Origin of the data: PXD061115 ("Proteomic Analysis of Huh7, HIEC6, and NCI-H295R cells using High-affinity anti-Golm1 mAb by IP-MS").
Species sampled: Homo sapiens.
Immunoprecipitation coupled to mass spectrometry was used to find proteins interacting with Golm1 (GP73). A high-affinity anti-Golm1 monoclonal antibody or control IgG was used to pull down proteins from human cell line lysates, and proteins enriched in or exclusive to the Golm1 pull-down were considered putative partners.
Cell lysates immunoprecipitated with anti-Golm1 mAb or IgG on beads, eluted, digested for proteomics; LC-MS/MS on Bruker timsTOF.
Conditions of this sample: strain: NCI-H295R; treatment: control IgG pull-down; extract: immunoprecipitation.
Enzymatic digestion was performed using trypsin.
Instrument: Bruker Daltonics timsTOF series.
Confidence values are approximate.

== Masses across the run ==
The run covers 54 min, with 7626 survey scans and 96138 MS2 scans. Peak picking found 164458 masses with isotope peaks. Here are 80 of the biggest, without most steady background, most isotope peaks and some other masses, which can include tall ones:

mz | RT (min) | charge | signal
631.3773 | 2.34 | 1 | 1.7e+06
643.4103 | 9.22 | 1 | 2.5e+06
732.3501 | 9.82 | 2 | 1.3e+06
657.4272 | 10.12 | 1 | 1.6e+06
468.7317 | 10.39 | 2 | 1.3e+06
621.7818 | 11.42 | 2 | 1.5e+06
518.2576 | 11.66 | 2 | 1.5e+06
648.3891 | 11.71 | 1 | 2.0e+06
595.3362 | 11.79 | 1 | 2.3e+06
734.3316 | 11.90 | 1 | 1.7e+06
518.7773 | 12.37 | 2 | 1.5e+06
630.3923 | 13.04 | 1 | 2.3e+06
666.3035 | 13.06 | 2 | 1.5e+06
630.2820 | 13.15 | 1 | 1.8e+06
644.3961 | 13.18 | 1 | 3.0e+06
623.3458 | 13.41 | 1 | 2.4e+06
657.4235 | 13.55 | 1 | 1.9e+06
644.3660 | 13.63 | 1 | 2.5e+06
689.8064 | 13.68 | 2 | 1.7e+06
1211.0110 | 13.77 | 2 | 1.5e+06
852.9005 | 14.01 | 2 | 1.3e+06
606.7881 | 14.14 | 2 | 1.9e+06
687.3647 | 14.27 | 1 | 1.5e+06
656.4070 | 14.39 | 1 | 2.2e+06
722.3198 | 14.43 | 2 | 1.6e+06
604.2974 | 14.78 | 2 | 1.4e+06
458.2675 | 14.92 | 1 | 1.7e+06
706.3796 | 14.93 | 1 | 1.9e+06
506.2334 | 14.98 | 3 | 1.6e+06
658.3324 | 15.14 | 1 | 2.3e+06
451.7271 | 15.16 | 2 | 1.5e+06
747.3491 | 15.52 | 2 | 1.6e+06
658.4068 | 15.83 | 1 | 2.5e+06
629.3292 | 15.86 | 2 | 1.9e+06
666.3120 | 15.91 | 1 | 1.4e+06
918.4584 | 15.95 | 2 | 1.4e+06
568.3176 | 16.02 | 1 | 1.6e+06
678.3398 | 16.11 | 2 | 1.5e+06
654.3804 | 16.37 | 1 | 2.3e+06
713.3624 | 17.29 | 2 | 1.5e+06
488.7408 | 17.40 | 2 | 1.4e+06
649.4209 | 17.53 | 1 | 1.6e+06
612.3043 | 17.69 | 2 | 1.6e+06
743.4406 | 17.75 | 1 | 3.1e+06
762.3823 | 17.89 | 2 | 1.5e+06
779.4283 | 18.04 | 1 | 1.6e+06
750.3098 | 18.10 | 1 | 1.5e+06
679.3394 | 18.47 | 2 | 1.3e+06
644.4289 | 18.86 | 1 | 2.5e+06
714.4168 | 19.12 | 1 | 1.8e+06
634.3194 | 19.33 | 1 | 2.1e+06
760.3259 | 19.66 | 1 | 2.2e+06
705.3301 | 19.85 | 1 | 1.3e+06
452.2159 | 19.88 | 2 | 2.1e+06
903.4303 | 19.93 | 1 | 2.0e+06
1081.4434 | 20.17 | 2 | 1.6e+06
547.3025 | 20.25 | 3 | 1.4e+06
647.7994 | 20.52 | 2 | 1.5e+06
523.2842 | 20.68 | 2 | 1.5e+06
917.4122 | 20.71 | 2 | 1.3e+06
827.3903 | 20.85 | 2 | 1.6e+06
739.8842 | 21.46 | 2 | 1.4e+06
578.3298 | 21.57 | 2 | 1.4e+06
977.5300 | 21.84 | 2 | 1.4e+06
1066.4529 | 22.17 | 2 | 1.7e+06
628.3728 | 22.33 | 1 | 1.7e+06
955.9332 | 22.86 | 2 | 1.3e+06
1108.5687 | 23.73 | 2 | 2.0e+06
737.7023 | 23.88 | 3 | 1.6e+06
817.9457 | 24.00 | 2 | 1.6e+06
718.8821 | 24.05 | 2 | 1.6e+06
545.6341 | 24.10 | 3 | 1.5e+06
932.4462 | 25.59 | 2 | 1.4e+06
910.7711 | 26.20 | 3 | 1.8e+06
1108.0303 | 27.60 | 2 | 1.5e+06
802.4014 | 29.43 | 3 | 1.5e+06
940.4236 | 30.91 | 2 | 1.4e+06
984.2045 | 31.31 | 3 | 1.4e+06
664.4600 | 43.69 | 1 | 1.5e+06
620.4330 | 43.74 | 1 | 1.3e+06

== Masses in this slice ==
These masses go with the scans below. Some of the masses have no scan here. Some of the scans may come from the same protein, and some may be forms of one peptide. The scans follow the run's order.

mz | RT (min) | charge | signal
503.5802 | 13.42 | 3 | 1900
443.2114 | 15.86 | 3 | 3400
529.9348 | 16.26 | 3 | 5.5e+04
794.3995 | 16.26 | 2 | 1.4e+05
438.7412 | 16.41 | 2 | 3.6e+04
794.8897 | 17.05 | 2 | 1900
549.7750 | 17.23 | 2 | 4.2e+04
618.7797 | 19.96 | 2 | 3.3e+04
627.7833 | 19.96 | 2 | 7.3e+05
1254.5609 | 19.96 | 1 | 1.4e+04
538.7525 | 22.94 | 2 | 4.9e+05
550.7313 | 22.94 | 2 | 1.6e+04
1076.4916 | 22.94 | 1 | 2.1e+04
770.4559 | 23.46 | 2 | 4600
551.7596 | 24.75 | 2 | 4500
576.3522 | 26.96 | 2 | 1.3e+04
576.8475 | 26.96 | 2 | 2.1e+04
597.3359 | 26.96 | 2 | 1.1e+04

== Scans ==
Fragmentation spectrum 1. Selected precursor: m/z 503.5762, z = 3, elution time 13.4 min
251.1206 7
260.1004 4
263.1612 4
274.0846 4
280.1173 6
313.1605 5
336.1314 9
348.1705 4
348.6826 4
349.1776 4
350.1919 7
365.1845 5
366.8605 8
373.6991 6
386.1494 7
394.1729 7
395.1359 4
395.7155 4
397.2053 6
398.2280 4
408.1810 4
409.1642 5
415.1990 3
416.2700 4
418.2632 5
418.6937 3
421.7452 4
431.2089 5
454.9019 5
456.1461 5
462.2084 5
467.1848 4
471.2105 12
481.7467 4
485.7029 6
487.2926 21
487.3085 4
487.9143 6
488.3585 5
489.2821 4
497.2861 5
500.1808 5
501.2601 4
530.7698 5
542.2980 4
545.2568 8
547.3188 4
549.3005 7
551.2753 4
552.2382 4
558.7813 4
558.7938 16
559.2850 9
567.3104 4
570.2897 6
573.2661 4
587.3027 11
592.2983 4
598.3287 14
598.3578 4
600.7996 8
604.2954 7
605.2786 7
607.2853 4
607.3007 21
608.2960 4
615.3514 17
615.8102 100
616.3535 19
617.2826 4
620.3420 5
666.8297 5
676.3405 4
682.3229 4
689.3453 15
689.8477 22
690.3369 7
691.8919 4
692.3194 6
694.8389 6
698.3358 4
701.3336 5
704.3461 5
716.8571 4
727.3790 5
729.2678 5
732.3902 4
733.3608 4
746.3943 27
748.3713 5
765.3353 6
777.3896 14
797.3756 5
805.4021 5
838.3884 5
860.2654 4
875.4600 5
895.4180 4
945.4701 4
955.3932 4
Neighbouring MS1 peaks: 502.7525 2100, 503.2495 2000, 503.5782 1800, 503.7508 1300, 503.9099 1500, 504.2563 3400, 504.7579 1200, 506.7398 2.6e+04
Fragment ions: y(3)+ (349.1776); y(7)++ (395.7155); y(9)++ (481.7467); y(11)++ (558.7938); y(12)++ (587.3027); y(13)++ (615.8102); y(14)++ (689.3453); b(3)+ (336.1314); y(9)-NH3+ (945.4701); y(10)-H2O++ (501.2601); y(13)-NH3++ (607.3007); a(2)+ (251.1206); y(14)++ 13C (689.8477)
Potential peptides:
#1 MFGGPGTASR[Methyl]PSSSR: moderate, 75%
Protein: Vimentin (VIM, P08670), if the peptide is right

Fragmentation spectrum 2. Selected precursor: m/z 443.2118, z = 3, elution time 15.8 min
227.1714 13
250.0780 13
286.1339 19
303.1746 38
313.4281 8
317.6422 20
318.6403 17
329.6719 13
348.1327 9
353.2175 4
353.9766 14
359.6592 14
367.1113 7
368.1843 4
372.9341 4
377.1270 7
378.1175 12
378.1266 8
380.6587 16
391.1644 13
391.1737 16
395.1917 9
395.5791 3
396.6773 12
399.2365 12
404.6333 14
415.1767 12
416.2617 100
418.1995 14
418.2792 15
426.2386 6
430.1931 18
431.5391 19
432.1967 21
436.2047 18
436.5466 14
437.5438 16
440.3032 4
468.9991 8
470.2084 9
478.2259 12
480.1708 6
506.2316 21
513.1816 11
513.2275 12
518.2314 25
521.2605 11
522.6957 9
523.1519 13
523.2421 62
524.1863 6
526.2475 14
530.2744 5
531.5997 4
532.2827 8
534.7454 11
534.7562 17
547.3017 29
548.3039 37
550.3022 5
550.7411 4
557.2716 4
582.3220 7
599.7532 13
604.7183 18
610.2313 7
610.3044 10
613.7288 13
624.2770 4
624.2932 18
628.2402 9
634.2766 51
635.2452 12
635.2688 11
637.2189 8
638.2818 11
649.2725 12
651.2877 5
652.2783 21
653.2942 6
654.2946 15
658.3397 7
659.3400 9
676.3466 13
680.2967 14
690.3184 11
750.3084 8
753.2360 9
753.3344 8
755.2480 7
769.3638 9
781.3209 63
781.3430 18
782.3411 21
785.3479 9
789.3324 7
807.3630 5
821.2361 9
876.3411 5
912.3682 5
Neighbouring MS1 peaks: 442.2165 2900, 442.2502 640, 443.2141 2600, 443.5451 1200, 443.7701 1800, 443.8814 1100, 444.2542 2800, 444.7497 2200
Fragment ions: y(2)+ (303.1746); y(3)+ (416.2617); y(4)+ (547.3017); y(5)+ (676.3466); b(3)+ (395.1917); b(4)+ (523.2421); b(5)+ (652.2783); b(6)+ (781.3209); b(6)++ (391.1644); b(7)+ (912.3682); b(8)++ (513.2275); y(3)-NH3+ (399.2365); y(4)-NH3+ (530.2744); y(5)-H2O+ (658.3397); y(5)-H2O++ (329.6719); b(5)-H2O+ (634.2766); b(5)-NH3+ (635.2688); b(5)-H2O++ (317.6422); a(5)+ (624.2932); a(6)+ (753.3344); prec-NH3+++ (437.5438)
Potential peptides:
#1 EKLQEEMLQR plus an aluminium ion in place of three protons (+23.958 Da), site not determined: strong, 90%
Protein: Vimentin (VIM, P08670)

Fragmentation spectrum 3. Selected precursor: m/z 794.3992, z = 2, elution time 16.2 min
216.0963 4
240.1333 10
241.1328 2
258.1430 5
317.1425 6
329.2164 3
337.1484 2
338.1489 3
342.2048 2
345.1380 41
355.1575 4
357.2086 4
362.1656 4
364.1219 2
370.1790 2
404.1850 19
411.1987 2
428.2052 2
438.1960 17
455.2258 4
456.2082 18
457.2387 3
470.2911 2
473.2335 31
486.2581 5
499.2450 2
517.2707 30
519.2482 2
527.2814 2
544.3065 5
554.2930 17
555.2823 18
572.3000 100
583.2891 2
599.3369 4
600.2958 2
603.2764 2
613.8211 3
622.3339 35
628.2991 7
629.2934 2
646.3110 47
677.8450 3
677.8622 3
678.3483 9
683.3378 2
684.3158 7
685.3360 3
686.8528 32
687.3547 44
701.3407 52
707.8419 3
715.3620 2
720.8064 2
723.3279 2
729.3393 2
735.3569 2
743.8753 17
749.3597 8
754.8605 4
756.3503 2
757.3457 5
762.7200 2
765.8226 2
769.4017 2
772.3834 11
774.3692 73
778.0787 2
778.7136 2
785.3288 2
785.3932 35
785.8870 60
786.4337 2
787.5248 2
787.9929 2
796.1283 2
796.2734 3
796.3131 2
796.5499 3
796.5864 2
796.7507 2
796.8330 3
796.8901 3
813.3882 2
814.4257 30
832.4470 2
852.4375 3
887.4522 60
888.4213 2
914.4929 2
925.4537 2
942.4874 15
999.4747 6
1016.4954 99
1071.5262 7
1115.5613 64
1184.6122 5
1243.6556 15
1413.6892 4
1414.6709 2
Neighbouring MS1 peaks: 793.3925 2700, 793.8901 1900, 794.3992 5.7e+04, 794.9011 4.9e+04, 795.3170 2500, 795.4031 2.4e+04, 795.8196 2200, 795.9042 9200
Fragment ions: y(3)+ (404.1850); y(4)+ (517.2707); y(5)+ (646.3110); y(6)+ (774.3692); y(7)+ (887.4522); y(8)+ (1016.4954); y(9)+ (1115.5613); y(10)+ (1243.6556); y(10)++ (622.3339); y(11)++ (686.8528); y(12)++ (743.8753); b(2)+ (216.0963); b(3)+ (345.1380); b(4)+ (473.2335); b(5)+ (572.3000); b(6)+ (701.3407); b(7)+ (814.4257); b(8)+ (942.4874); b(9)+ (1071.5262); b(10)+ (1184.6122); b(12)+ (1413.6892); y(5)-H2O+ (628.2991); y(6)-NH3+ (757.3457); y(8)-NH3+ (999.4747); y(10)-NH3++ (613.8211); y(11)-H2O++ (677.8450); y(12)-NH3++ (735.3569); b(4)-H2O+ (455.2258); b(4)-NH3+ (456.2082); b(5)-H2O+ (554.2930); b(6)-H2O+ (683.3378); b(6)-NH3+ (684.3158); b(8)-NH3+ (925.4537); a(3)+ (317.1425); a(5)+ (544.3065); a(7)+ (786.4337); a(8)+ (914.4929); prec-H2O++ (785.3932); prec-NH3++ (785.8870); int. EK-H2O (240.1333); int. EK (258.1430); int. EKV (357.2086); int. KVEL (470.2911); y(11)++ 13C (687.3547)
Potential peptides:
#1 TNEKVELQELNDR: very strong, 99%
Protein: Vimentin (VIM, P08670) (or a close relative)

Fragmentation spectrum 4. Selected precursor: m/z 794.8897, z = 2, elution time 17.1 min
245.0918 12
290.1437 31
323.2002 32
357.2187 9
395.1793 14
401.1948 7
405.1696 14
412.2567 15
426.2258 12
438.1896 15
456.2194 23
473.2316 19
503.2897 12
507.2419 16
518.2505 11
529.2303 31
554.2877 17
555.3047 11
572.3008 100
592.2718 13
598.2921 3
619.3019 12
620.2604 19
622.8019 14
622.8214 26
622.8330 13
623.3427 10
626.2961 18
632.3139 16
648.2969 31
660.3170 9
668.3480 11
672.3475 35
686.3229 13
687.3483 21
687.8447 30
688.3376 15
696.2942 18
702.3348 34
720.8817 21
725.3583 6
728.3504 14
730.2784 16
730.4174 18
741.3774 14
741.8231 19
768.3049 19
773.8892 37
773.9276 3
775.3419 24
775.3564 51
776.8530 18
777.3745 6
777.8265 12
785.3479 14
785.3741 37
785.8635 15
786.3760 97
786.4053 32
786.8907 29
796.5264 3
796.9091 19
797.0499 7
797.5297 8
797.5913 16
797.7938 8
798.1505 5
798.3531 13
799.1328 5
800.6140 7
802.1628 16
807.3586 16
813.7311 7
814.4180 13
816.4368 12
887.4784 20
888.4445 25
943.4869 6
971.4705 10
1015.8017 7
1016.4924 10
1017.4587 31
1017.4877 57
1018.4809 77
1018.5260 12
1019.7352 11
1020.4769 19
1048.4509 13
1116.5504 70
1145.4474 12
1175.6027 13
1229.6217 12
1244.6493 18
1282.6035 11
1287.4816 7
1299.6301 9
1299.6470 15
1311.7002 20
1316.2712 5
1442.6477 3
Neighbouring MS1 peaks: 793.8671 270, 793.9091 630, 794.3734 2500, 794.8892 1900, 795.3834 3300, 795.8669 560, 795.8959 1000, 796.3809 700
Against scan 3, this peptide measures about 0.98 Da heavier. Shared peaks include scan 3's b(4)+, b(5)+ and b(7)+. Moved by the same mass: scan 3's y(3)+ to 405.1696, y(4)+ to 518.2505, y(6)+ to 775.3564, y(7)+ to 888.4445, y(8)+ to 1017.4877.
Fragment ions: y(2)+ (290.1437); y(3)+ (405.1696); y(4)+ (518.2505); y(6)+ (775.3564); y(7)+ (888.4445); y(8)+ (1017.4877); y(9)+ (1116.5504); y(10)+ (1244.6493); y(10)++ (622.8330); y(11)++ (687.3483); b(4)+ (473.2316); b(5)+ (572.3008); b(7)+ (814.4180); b(11)+ (1299.6470); b(5)-H2O+ (554.2877); b(11)-NH3+ (1282.6035); prec-NH3++ (786.3760); y(11)++ 13C (687.8447)
Potential peptides:
#1 TNEKVELQELN[Deamidated]DR: very strong, 98%
Protein: Vimentin (VIM, P08670) (or a close relative)

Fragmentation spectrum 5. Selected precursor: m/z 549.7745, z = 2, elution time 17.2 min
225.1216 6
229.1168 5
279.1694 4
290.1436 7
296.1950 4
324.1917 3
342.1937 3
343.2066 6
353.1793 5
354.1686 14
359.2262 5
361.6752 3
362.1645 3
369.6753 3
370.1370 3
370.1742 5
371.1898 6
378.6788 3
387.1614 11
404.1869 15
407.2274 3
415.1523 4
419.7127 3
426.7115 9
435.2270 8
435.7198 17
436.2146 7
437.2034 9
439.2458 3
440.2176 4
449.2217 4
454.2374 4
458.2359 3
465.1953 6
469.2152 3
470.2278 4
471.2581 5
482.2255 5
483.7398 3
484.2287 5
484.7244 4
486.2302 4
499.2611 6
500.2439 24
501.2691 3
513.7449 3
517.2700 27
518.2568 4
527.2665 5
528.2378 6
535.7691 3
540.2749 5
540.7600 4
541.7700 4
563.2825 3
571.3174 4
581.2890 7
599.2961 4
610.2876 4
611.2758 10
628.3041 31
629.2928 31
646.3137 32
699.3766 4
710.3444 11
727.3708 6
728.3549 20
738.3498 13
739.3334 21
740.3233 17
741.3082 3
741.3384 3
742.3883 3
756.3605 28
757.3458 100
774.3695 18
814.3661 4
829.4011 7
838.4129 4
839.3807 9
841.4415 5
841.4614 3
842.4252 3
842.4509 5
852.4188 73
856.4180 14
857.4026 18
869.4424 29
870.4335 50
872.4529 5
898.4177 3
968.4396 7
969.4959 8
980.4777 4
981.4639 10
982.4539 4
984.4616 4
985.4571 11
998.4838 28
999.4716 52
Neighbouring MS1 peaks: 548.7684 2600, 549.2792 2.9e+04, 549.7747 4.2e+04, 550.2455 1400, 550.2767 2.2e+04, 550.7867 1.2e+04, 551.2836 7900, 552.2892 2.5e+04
Fragment ions: no ion series assigned
Potential peptides: unknown

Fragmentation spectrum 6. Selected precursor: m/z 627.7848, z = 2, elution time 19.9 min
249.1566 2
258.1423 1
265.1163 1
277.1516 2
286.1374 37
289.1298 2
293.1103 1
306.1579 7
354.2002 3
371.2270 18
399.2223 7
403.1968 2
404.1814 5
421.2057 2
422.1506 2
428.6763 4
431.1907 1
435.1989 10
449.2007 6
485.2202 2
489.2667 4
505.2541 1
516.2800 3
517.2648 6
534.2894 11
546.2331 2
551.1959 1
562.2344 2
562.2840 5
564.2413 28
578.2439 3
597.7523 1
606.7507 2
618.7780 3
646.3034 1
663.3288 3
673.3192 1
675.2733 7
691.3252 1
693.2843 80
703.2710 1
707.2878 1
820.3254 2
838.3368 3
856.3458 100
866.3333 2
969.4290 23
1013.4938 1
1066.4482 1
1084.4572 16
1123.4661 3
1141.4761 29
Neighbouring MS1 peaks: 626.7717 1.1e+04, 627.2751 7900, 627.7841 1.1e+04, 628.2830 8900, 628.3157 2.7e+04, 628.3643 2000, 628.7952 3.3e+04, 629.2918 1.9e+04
Fragment ions: y(2)+ (306.1579); y(3)+ (435.1989); y(4)+ (564.2413); y(5)+ (693.2843); y(6)+ (856.3458); y(6)++ (428.6763); y(7)+ (969.4290); y(7)++ (485.2202); y(8)+ (1084.4572); y(9)+ (1141.4761); b(3)+ (286.1374); b(4)+ (399.2223); b(5)+ (562.2840); b(6)+ (691.3252); y(2)-NH3+ (289.1298); y(4)-H2O+ (546.2331); y(5)-H2O+ (675.2733); y(6)-H2O+ (838.3368); y(8)-H2O+ (1066.4482); y(9)-H2O+ (1123.4661); y(9)-H2O++ (562.2344); b(6)-H2O+ (673.3192); a(3)+ (258.1423); a(4)+ (371.2270); a(5)+ (534.2894); a(6)+ (663.3288); prec-H2O++ (618.7780); int. LY-CO (249.1566); int. YE-CO (265.1163); int. LY (277.1516); int. YE (293.1103); int. YEE (422.1506); int. GDLY (449.2007); int. YEEE (551.1959)
Potential peptides:
#1 LGDLYEEEMR: very strong, 99%
Protein: Vimentin (VIM, P08670)

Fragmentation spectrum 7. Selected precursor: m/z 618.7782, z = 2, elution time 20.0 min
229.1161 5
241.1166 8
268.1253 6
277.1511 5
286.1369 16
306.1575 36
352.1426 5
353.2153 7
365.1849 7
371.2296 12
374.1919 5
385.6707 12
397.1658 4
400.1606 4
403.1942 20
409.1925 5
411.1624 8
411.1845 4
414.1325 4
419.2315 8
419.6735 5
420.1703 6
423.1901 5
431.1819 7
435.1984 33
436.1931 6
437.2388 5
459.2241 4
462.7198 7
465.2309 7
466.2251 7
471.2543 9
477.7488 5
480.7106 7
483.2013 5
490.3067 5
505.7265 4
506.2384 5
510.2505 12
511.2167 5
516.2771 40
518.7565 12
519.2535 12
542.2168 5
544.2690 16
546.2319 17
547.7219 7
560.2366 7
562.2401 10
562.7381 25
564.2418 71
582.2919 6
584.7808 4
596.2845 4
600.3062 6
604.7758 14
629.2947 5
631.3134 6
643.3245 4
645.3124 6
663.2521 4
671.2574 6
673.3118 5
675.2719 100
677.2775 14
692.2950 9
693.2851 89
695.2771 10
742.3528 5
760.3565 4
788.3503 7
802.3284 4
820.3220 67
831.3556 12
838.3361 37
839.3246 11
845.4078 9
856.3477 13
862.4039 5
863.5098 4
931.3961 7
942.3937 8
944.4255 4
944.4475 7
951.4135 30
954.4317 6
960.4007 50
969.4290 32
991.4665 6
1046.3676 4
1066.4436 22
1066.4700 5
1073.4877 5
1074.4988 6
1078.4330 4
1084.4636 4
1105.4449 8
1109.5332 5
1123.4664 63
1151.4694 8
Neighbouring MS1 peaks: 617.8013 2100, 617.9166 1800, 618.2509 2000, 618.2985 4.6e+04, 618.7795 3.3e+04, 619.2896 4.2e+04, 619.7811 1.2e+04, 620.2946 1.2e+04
Fragment ions: y(2)+ (306.1575); y(3)+ (435.1984); y(4)+ (564.2418); y(5)+ (693.2851); y(6)+ (856.3477); y(7)+ (969.4290); y(8)+ (1066.4436); y(9)+ (1123.4664); y(9)++ (562.2401); b(3)+ (268.1253); b(5)+ (544.2690); b(6)+ (673.3118); b(8)+ (931.3961); y(4)-H2O+ (546.2319); y(5)-H2O+ (675.2719); y(6)-H2O+ (838.3361); y(6)-NH3+ (839.3246); y(6)-H2O++ (419.6735); y(6)-NH3++ (420.1703); y(7)-H2O+ (951.4135); y(9)-H2O+ (1105.4449); a(5)+ (516.2771); int. LY (277.1511)
Potential peptides:
#1 LGD[Dehydrated]LYEEEMR: weak, 50%
#2 LGDLYE[Dehydrated]EEMR: very weak, 20%
Positional isomers that this scan does not fully resolve.
Protein: Vimentin (VIM, P08670), if the peptide is right

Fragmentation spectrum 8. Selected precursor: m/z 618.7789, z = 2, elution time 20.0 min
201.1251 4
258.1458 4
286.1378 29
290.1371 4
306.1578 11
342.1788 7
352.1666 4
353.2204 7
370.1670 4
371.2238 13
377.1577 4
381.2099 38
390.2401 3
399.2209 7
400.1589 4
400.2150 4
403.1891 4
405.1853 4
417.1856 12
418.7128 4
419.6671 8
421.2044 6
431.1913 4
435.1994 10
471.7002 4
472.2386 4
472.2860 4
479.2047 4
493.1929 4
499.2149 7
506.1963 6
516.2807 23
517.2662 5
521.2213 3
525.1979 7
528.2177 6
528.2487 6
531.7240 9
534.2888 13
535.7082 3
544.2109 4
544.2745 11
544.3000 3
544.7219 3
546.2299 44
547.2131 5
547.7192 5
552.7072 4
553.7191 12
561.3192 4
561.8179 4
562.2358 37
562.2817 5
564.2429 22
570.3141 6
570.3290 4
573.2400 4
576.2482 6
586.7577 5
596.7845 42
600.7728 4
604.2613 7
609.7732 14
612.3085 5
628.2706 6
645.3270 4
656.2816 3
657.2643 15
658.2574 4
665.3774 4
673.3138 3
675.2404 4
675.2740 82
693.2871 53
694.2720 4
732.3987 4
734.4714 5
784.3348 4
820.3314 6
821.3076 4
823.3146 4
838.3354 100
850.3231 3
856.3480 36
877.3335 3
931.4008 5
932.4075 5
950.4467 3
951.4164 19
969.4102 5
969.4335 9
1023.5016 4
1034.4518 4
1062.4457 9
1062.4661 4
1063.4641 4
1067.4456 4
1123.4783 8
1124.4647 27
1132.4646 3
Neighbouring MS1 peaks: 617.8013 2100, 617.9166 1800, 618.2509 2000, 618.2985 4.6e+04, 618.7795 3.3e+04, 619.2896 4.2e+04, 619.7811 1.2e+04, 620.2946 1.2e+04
Compared with scan 6, this peptide measures about 18.01 Da lighter. Recurring here: that scan's b(3)+, b(4)+, b(5)+, y(2)+, y(3)+ and y(4)+. Moved by the same mass, divided by the ion's charge: scan 6's b(6)+ to 673.3138, y(5)+ to 675.2740, y(6)+ to 838.3354, y(6)++ to 419.6671, y(7)+ to 951.4164.
Fragment ions: y(2)+ (306.1578); y(3)+ (435.1994); y(4)+ (564.2429); y(5)+ (675.2740); y(6)+ (838.3354); y(6)++ (419.6671); y(7)+ (951.4164); y(9)+ (1123.4783); y(9)++ (562.2358); b(3)+ (286.1378); b(4)+ (399.2209); b(5)+ (562.2817); b(6)+ (673.3138); b(8)+ (931.4008); b(9)+ (1062.4457); y(3)-H2O+ (417.1856); y(4)-H2O+ (546.2299); y(4)-NH3+ (547.2131); y(5)-H2O+ (657.2643); y(6)-H2O+ (820.3314); y(6)-NH3+ (821.3076); y(9)-NH3++ (553.7191); b(4)-H2O+ (381.2099); b(5)-H2O+ (544.2745); a(3)+ (258.1458); a(4)+ (371.2238); a(5)+ (534.2888); prec-H2O++ (609.7732); b(8)+ 13C (932.4075)
Potential peptides:
#1 LGDLYE[Dehydrated]EEMR: weak, 50%
#2 LGDLYEE[Dehydrated]EMR: very weak, 25%
#3 LGDLYEEE[Dehydrated]MR: very weak, 15%
Positional isomers that this scan does not fully resolve.
Protein: Vimentin (VIM, P08670)

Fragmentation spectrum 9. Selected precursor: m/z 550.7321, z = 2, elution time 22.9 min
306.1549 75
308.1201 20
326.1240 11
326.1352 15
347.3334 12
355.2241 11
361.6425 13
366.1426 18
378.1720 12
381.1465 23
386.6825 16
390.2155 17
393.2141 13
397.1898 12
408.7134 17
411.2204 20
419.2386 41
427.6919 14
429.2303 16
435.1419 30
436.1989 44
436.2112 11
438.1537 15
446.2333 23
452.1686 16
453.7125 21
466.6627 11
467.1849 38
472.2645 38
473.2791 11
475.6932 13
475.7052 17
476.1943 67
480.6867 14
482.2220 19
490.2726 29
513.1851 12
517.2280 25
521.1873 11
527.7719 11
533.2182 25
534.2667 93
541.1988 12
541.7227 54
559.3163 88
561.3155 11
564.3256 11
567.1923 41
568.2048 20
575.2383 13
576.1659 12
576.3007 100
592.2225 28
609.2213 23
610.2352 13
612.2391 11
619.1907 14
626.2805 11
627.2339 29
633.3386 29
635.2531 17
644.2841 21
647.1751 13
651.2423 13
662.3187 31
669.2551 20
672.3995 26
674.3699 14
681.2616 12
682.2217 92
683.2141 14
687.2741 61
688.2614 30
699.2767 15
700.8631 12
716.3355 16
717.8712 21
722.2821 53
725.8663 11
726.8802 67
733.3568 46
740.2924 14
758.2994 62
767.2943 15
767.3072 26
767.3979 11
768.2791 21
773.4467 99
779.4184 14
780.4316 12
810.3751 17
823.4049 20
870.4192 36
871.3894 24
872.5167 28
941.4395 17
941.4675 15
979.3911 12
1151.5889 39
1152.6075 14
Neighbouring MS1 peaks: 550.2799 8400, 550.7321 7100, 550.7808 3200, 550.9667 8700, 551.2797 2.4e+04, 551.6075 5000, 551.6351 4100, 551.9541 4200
Fragment ions: y(2)+ (306.1549); y(3)+ (419.2386); y(4)+ (534.2667); y(5)+ (687.2741); y(6)+ (758.2994); y(7)+ (871.3894); y(7)++ (436.1989); b(5)+ (567.1923); b(6)+ (682.2217); y(5)-H2O+ (669.2551); y(6)-H2O+ (740.2924); y(7)-NH3++ (427.6919); b(3)-NH3+ (326.1352); prec-H2O++ (541.7227); int. NLAE[Cation:Al] (452.1686)
Potential peptides:
#1 DNLAEDIMR with an aluminium ion in place of three protons (+23.958 Da) (unlocalised): strong, 90%
Protein: Vimentin (VIM, P08670)

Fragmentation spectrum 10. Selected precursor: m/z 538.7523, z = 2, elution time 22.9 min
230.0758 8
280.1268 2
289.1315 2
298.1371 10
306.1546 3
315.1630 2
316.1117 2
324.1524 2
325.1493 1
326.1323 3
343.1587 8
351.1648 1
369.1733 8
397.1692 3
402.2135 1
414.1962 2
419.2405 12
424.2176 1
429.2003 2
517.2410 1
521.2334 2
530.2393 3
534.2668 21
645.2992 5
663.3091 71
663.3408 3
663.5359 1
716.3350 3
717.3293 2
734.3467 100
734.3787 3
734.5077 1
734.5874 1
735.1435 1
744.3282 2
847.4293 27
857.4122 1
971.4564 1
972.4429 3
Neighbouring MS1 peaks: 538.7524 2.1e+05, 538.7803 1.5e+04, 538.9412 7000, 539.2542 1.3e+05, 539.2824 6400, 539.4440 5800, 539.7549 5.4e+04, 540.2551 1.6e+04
Against scan 9, this peptide measures about 23.96 Da lighter. The peaks in common include scan 9's y(2)+, y(3)+ and y(4)+. Shifted by that mass, divided by the ion's charge: scan 9's y(5)+ to 663.3091, y(6)+ to 734.3467, y(7)+ to 847.4293, y(7)++ to 424.2176.
Fragment ions: y(2)+ (306.1546); y(3)+ (419.2405); y(4)+ (534.2668); y(5)+ (663.3091); y(6)+ (734.3467); y(7)+ (847.4293); y(7)++ (424.2176); b(2)+ (230.0758); b(3)+ (343.1587); b(4)+ (414.1962); y(2)-NH3+ (289.1315); y(3)-NH3+ (402.2135); y(4)-NH3+ (517.2410); y(5)-H2O+ (645.2992); y(6)-H2O+ (716.3350); b(3)-H2O+ (325.1493); b(3)-NH3+ (326.1323); b(4)-NH3+ (397.1692); a(3)+ (315.1630); prec-NH3++ (530.2393); int. AED (316.1117)
Potential peptides:
#1 DNLAEDIMR: very strong, 99%
Protein: Vimentin (VIM, P08670)

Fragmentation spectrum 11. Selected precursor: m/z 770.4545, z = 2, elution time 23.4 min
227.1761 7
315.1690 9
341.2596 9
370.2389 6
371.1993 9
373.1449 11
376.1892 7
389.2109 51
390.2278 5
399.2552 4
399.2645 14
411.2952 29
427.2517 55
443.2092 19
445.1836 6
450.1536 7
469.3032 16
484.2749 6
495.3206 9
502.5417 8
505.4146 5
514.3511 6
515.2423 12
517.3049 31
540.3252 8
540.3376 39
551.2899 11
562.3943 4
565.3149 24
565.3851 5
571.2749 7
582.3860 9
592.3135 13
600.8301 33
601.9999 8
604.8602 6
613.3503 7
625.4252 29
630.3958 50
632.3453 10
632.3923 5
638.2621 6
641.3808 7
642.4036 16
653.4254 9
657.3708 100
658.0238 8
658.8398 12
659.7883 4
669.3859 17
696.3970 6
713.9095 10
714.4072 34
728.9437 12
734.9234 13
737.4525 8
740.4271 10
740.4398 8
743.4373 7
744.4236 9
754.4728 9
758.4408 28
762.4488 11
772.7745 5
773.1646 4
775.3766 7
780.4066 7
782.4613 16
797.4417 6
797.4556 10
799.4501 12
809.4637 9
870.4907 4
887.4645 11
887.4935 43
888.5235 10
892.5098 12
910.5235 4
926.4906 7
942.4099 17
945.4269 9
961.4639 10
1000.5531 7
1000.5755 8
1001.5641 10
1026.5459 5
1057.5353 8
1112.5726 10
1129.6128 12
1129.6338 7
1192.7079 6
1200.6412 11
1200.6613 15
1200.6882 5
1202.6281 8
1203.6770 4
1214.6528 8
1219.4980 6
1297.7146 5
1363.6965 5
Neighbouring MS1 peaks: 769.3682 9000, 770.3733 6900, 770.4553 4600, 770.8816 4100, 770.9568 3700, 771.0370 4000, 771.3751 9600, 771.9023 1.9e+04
Fragment ions: y(4)+ (389.2109); y(5)+ (517.3049); y(6)+ (630.3958); y(7)+ (758.4408); y(8)+ (887.4935); y(9)+ (1000.5755); y(10)+ (1129.6128); y(10)++ (565.3149); y(11)+ (1200.6613); y(11)++ (600.8301); y(12)++ (657.3708); y(13)++ (713.9095); b(2)+ (227.1761); b(4)+ (411.2952); b(5)+ (540.3376); b(6)+ (653.4254); b(7)+ (782.4613); b(8)+ (910.5235); b(11)++ (604.8602); y(3)-NH3+ (315.1690); y(4)-H2O+ (371.1993); y(10)-NH3+ (1112.5726); y(11)-NH3++ (592.3135); b(8)-H2O+ (892.5098); a(6)+ (625.4252); a(7)+ (754.4728); int. LLAE (427.2517); int. AELE (443.2092); int. LEQL (484.2749)
Potential peptides:
#1 ILLAELEQLKGQGK: very strong, 99%
Protein: Vimentin (VIM, P08670)

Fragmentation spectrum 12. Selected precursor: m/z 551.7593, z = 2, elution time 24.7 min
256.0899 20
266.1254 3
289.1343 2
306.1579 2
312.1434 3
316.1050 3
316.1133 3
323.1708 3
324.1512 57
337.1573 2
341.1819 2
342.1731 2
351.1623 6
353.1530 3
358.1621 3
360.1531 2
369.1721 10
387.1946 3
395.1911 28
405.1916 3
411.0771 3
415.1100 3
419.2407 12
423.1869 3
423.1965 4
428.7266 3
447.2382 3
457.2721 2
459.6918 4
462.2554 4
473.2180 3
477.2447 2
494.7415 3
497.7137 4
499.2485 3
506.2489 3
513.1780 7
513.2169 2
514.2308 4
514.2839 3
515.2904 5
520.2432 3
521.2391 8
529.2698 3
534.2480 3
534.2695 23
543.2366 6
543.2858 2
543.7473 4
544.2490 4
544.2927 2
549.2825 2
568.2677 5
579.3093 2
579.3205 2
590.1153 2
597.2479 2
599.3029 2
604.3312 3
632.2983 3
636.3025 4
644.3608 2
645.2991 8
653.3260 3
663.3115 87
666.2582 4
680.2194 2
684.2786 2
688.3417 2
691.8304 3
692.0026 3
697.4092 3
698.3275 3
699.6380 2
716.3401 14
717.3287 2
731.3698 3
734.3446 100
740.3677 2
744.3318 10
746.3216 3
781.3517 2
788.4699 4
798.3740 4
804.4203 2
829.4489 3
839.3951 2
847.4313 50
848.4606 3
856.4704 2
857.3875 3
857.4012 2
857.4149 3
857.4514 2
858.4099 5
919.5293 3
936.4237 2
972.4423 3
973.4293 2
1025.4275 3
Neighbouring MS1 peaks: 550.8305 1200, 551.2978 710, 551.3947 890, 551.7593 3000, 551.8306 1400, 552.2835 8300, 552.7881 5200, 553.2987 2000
Relative to scan 10, this peptide measures about 26.01 Da heavier. Recurring here: scan 10's y(2)+, y(3)+, y(4)+, y(5)+, y(6)+ and y(7)+. Moved by the same mass: that scan's b(2)+ to 256.0899, b(3)+ to 369.1721.
Fragment ions: y(2)+ (306.1579); y(3)+ (419.2407); y(4)+ (534.2695); y(5)+ (663.3115); y(6)+ (734.3446); y(7)+ (847.4313); b(2)+ (256.0899); b(3)+ (369.1721); b(6)+ (684.2786); y(2)-NH3+ (289.1343); y(5)-H2O+ (645.2991); y(6)-H2O+ (716.3401); y(6)-NH3+ (717.3287); b(3)-H2O+ (351.1623); b(4)-NH3+ (423.1869); b(6)-H2O+ (666.2582); a(3)+ (341.1819); prec-NH3++ (543.2366); int. AED (316.1133)
Potential peptides:
#1 [Delta:H(2)C(2)]-DNLAEDIMR: moderate, 75%
Protein: Vimentin (VIM, P08670), if the peptide is right

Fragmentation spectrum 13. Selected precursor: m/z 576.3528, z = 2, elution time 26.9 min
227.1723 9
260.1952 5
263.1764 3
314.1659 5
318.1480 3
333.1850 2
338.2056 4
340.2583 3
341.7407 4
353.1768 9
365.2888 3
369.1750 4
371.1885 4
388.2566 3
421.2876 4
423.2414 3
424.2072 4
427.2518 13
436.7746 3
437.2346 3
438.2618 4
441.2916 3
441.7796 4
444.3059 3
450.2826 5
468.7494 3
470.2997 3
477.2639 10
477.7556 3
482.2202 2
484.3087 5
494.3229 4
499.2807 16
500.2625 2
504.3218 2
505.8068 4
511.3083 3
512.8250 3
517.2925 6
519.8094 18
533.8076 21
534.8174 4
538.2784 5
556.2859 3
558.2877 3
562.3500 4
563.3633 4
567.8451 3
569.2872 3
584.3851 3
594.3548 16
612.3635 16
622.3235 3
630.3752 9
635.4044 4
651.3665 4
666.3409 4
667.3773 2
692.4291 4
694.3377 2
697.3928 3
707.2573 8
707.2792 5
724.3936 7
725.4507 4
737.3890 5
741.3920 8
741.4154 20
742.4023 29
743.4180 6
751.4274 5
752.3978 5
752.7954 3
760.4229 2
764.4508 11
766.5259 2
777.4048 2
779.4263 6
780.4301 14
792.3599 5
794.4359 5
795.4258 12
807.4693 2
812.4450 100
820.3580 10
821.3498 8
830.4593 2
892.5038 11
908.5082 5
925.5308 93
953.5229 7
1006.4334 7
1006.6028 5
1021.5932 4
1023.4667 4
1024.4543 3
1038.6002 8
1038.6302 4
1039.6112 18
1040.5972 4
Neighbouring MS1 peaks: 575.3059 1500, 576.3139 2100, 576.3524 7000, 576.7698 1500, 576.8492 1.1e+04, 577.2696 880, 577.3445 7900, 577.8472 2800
Against scan 11, this peptide measures about 388.20 Da lighter. Shared peaks include scan 11's b(2)+. Shifted by that mass, divided by the ion's charge: scan 11's y(10)+ to 741.4154 (y(6)+ here), y(11)+ to 812.4450 (y(7)+ here), y(13)++ to 519.8094 (y(9)++ here).
Fragment ions: y(2)+ (260.1952); y(3)+ (388.2566); y(4)+ (517.2925); y(5)+ (630.3752); y(6)+ (741.4154); y(7)+ (812.4450); y(8)+ (925.5308); y(9)+ (1038.6302); y(9)++ (519.8094); b(2)+ (227.1723); b(3)+ (340.2583); b(6)+ (635.4044); b(7)+ (764.4508); b(8)+ (892.5038); y(4)-H2O+ (499.2807); y(4)-NH3+ (500.2625); y(5)-H2O+ (612.3635); y(6)-NH3+ (724.3936); y(7)-H2O+ (794.4359); y(7)-NH3+ (795.4258); y(8)-NH3+ (908.5082); y(9)-NH3+ (1021.5932); y(9)-NH3++ (511.3083); b(5)-H2O+ (504.3218); prec-NH3++ (567.8451); int. LEQ-H2O (353.1768); int. LEQ (371.1885); int. E[Dehydrated]LEQ (482.2202)
Potential peptides:
#1 ILLAE[Dehydrated]LEQLK: moderate, 75%
#2 ILLAELE[Dehydrated]QLK: very weak, 10%
Positional isomers that this scan does not fully resolve.
Protein: Vimentin (VIM, P08670)

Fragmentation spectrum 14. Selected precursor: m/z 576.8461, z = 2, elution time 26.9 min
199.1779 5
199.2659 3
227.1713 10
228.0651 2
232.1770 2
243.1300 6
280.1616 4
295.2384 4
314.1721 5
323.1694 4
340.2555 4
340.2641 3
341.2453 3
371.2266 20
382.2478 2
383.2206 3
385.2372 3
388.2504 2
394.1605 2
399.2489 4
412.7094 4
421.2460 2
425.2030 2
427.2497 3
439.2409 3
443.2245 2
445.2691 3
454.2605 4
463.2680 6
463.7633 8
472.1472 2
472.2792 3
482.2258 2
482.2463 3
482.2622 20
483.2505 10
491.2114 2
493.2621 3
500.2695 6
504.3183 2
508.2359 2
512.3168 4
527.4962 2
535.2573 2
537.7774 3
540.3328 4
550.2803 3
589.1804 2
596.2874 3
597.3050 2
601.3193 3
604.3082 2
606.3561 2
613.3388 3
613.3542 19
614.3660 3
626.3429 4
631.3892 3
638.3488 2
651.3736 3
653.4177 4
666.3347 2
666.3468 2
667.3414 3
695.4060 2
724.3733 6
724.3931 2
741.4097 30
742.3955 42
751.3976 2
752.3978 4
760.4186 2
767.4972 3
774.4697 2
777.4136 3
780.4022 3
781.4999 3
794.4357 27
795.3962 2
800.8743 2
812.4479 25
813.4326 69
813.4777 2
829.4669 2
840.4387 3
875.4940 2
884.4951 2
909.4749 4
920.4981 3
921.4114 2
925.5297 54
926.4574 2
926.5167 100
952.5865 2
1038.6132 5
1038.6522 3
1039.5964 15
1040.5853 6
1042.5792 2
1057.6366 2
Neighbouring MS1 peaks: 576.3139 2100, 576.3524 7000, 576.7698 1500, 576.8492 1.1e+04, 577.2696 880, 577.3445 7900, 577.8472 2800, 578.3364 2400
Compared with scan 11, this peptide measures about 387.22 Da lighter. The peaks in common include that scan's b(2)+, b(5)+ and b(6)+. Moved by the same mass: scan 11's y(7)+ to 371.2266 (y(3)+ here), y(8)+ to 500.2695 (y(4)+ here), y(9)+ to 613.3542 (y(5)+ here), y(10)+ to 742.3955 (y(6)+ here), y(11)+ to 813.4326 (y(7)+ here).
Fragment ions: y(3)+ (371.2266); y(4)+ (500.2695); y(5)+ (613.3542); y(6)+ (742.3955); y(7)+ (813.4326); y(8)+ (926.5167); y(8)++ (463.7633); y(9)+ (1039.5964); b(2)+ (227.1713); b(3)+ (340.2555); b(5)+ (540.3328); b(6)+ (653.4177); y(4)-H2O+ (482.2622); y(4)-NH3+ (483.2505); y(6)-H2O+ (724.3931); y(8)-NH3+ (909.4749); b(8)-H2O+ (875.4940); a(2)+ (199.1779); int. LAE (314.1721); int. LLAE (427.2497)
Potential peptides:
#1 ILLAELEQ[Ammonia-loss]LK: moderate, 65%
Protein: Vimentin (VIM, P08670), if the peptide is right

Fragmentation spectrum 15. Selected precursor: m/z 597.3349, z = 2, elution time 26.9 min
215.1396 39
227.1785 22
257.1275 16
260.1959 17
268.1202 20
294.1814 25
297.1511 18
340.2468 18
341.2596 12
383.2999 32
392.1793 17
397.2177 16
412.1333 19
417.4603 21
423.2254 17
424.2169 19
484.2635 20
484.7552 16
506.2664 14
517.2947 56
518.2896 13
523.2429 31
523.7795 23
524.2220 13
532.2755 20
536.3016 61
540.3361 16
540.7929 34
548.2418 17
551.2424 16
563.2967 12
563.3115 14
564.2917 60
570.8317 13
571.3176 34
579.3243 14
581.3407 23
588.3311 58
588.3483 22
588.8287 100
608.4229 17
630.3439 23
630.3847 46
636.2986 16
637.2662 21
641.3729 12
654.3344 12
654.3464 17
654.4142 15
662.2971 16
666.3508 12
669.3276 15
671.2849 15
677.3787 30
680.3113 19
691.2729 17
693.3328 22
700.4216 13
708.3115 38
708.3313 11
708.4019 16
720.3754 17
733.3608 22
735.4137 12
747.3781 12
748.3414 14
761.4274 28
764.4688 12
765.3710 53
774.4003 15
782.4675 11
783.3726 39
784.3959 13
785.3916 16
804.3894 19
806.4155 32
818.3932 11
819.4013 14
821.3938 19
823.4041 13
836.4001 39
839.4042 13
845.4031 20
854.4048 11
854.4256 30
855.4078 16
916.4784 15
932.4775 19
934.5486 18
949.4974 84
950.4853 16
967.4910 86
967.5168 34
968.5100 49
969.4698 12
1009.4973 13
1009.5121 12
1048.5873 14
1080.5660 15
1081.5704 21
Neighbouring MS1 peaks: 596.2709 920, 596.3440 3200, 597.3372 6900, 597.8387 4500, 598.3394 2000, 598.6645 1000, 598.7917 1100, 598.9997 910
Against scan 11, the neutral mass is about 346.24 Da lighter. Recurring here: that scan's b(2)+. Shifted by that mass, divided by the ion's charge: that scan's b(8)+ to 564.2917 (b(5)+ here), y(10)+ to 783.3726 (y(6)+ here), y(11)+ to 854.4256 (y(7)+ here), y(12)++ to 484.2635 (y(8)++ here), y(13)++ to 540.7929 (y(9)++ here).
Fragment ions: y(2)+ (260.1959); y(4)+ (517.2947); y(5)+ (630.3847); y(6)+ (783.3726); y(7)+ (854.4256); y(8)+ (967.5168); y(8)++ (484.2635); y(9)++ (540.7929); b(2)+ (227.1785); b(5)+ (564.2917); b(6)+ (677.3787); b(7)+ (806.4155); y(6)-H2O+ (765.3710); y(7)-H2O+ (836.4001); y(8)-H2O+ (949.4974); y(8)-NH3+ (950.4853); y(9)-NH3++ (532.2755); b(8)-H2O+ (916.4784); a(5)+ (536.3016); prec-H2O++ (588.3311); prec-NH3++ (588.8287)
Potential peptides:
#1 ILLAELEQLK, carrying an aluminium ion in place of three protons (+23.958 Da) at an undetermined site: strong, 90%
Protein: Vimentin (VIM, P08670)

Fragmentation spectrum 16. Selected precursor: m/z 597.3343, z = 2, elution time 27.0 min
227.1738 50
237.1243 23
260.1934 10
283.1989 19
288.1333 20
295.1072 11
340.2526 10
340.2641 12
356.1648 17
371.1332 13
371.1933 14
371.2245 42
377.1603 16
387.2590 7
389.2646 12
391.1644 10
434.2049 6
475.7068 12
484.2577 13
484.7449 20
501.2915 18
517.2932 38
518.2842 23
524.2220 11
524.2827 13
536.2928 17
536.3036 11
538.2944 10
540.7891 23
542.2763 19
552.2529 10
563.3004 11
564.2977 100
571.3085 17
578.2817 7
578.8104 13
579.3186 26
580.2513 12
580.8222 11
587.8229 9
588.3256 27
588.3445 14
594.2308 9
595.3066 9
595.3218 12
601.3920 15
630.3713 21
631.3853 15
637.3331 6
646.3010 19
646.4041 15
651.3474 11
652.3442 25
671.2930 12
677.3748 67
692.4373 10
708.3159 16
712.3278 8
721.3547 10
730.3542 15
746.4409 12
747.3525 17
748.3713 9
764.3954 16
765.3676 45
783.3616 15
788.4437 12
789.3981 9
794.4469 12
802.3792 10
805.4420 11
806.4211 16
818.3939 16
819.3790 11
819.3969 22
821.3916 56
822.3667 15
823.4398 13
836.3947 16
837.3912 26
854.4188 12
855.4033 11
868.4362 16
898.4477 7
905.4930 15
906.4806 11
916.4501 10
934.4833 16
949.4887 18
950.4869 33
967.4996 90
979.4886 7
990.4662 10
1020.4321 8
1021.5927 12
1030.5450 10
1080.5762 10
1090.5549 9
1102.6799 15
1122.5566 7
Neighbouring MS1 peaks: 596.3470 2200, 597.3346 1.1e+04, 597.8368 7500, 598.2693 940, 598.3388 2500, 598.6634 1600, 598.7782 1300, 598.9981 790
Same precursor as scan 15 and at about the same time. Recurring here: scan 15's b(7)+, y(2)+, y(4)+, y(5)+, y(7)+, y(8)+, y(8)++ and y(9)++.
Fragment ions: y(2)+ (260.1934); y(4)+ (517.2932); y(5)+ (630.3713); y(7)+ (854.4188); y(8)+ (967.4996); y(8)++ (484.2577); y(9)+ (1080.5762); y(9)++ (540.7891); b(2)+ (227.1738); b(3)+ (340.2641); b(5)+ (564.2977); b(6)+ (677.3748); b(7)+ (806.4211); b(8)+ (934.4833); y(3)-NH3+ (371.2245); y(6)-H2O+ (765.3676); y(7)-H2O+ (836.3947); y(7)-NH3+ (837.3912); y(8)-H2O+ (949.4887); y(8)-NH3+ (950.4869); b(8)-H2O+ (916.4501); b(9)-NH3+ (1030.5450); a(8)+ (906.4806); prec-H2O++ (588.3256); int. LEQ (371.1933)
Potential peptides:
#1 ILLAELEQLK, carrying an aluminium ion in place of three protons (+23.958 Da) at an undetermined site: strong, 90%
Protein: Vimentin (VIM, P08670)

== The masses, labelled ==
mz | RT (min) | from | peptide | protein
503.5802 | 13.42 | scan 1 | MFGGPGTASR[Methyl]PSSSR (uncertain) | VIM, if the peptide is right
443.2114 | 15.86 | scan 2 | EKLQEEMLQR plus an aluminium ion in place of three protons (+23.958 Da), site not determined | VIM
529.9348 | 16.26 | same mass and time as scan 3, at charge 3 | TNEKVELQELNDR | VIM (or a close relative)
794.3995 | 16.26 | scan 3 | TNEKVELQELNDR | VIM (or a close relative)
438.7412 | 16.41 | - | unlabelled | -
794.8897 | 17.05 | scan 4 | TNEKVELQELN[Deamidated]DR | VIM (or a close relative)
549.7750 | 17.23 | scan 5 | unlabelled | -
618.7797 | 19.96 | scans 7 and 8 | LGDLYE[Dehydrated]EEMR (site uncertain) | VIM
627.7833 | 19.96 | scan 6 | LGDLYEEEMR | VIM
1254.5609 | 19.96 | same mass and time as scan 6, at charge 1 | LGDLYEEEMR | VIM
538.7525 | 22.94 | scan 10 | DNLAEDIMR | VIM
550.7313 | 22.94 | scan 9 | DNLAEDIMR with an aluminium ion in place of three protons (+23.958 Da) (unlocalised) | VIM
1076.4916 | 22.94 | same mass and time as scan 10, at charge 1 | DNLAEDIMR | VIM
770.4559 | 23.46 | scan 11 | ILLAELEQLKGQGK | VIM
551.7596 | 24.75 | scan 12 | [Delta:H(2)C(2)]-DNLAEDIMR (uncertain) | VIM, if the peptide is right
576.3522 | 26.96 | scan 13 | ILLAE[Dehydrated]LEQLK (site uncertain) | VIM
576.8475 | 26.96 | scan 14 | ILLAELEQ[Ammonia-loss]LK (uncertain) | VIM, if the peptide is right
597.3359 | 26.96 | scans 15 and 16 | ILLAELEQLK with an aluminium ion in place of three protons (+23.958 Da) (unlocalised) | VIM

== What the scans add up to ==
- Scans 2, 3, 4, 6, 8, 9, 10, 11, 13, 15 and 16: 6 peptides of Vimentin (VIM, P08670). These scans cover residues 101-113, 130-143, 146-155, 176-184 and 187-196 of its 466 residues. 1 of the peptides could also come from a close relative. Scans 1, 7, 12 and 14 may belong here too.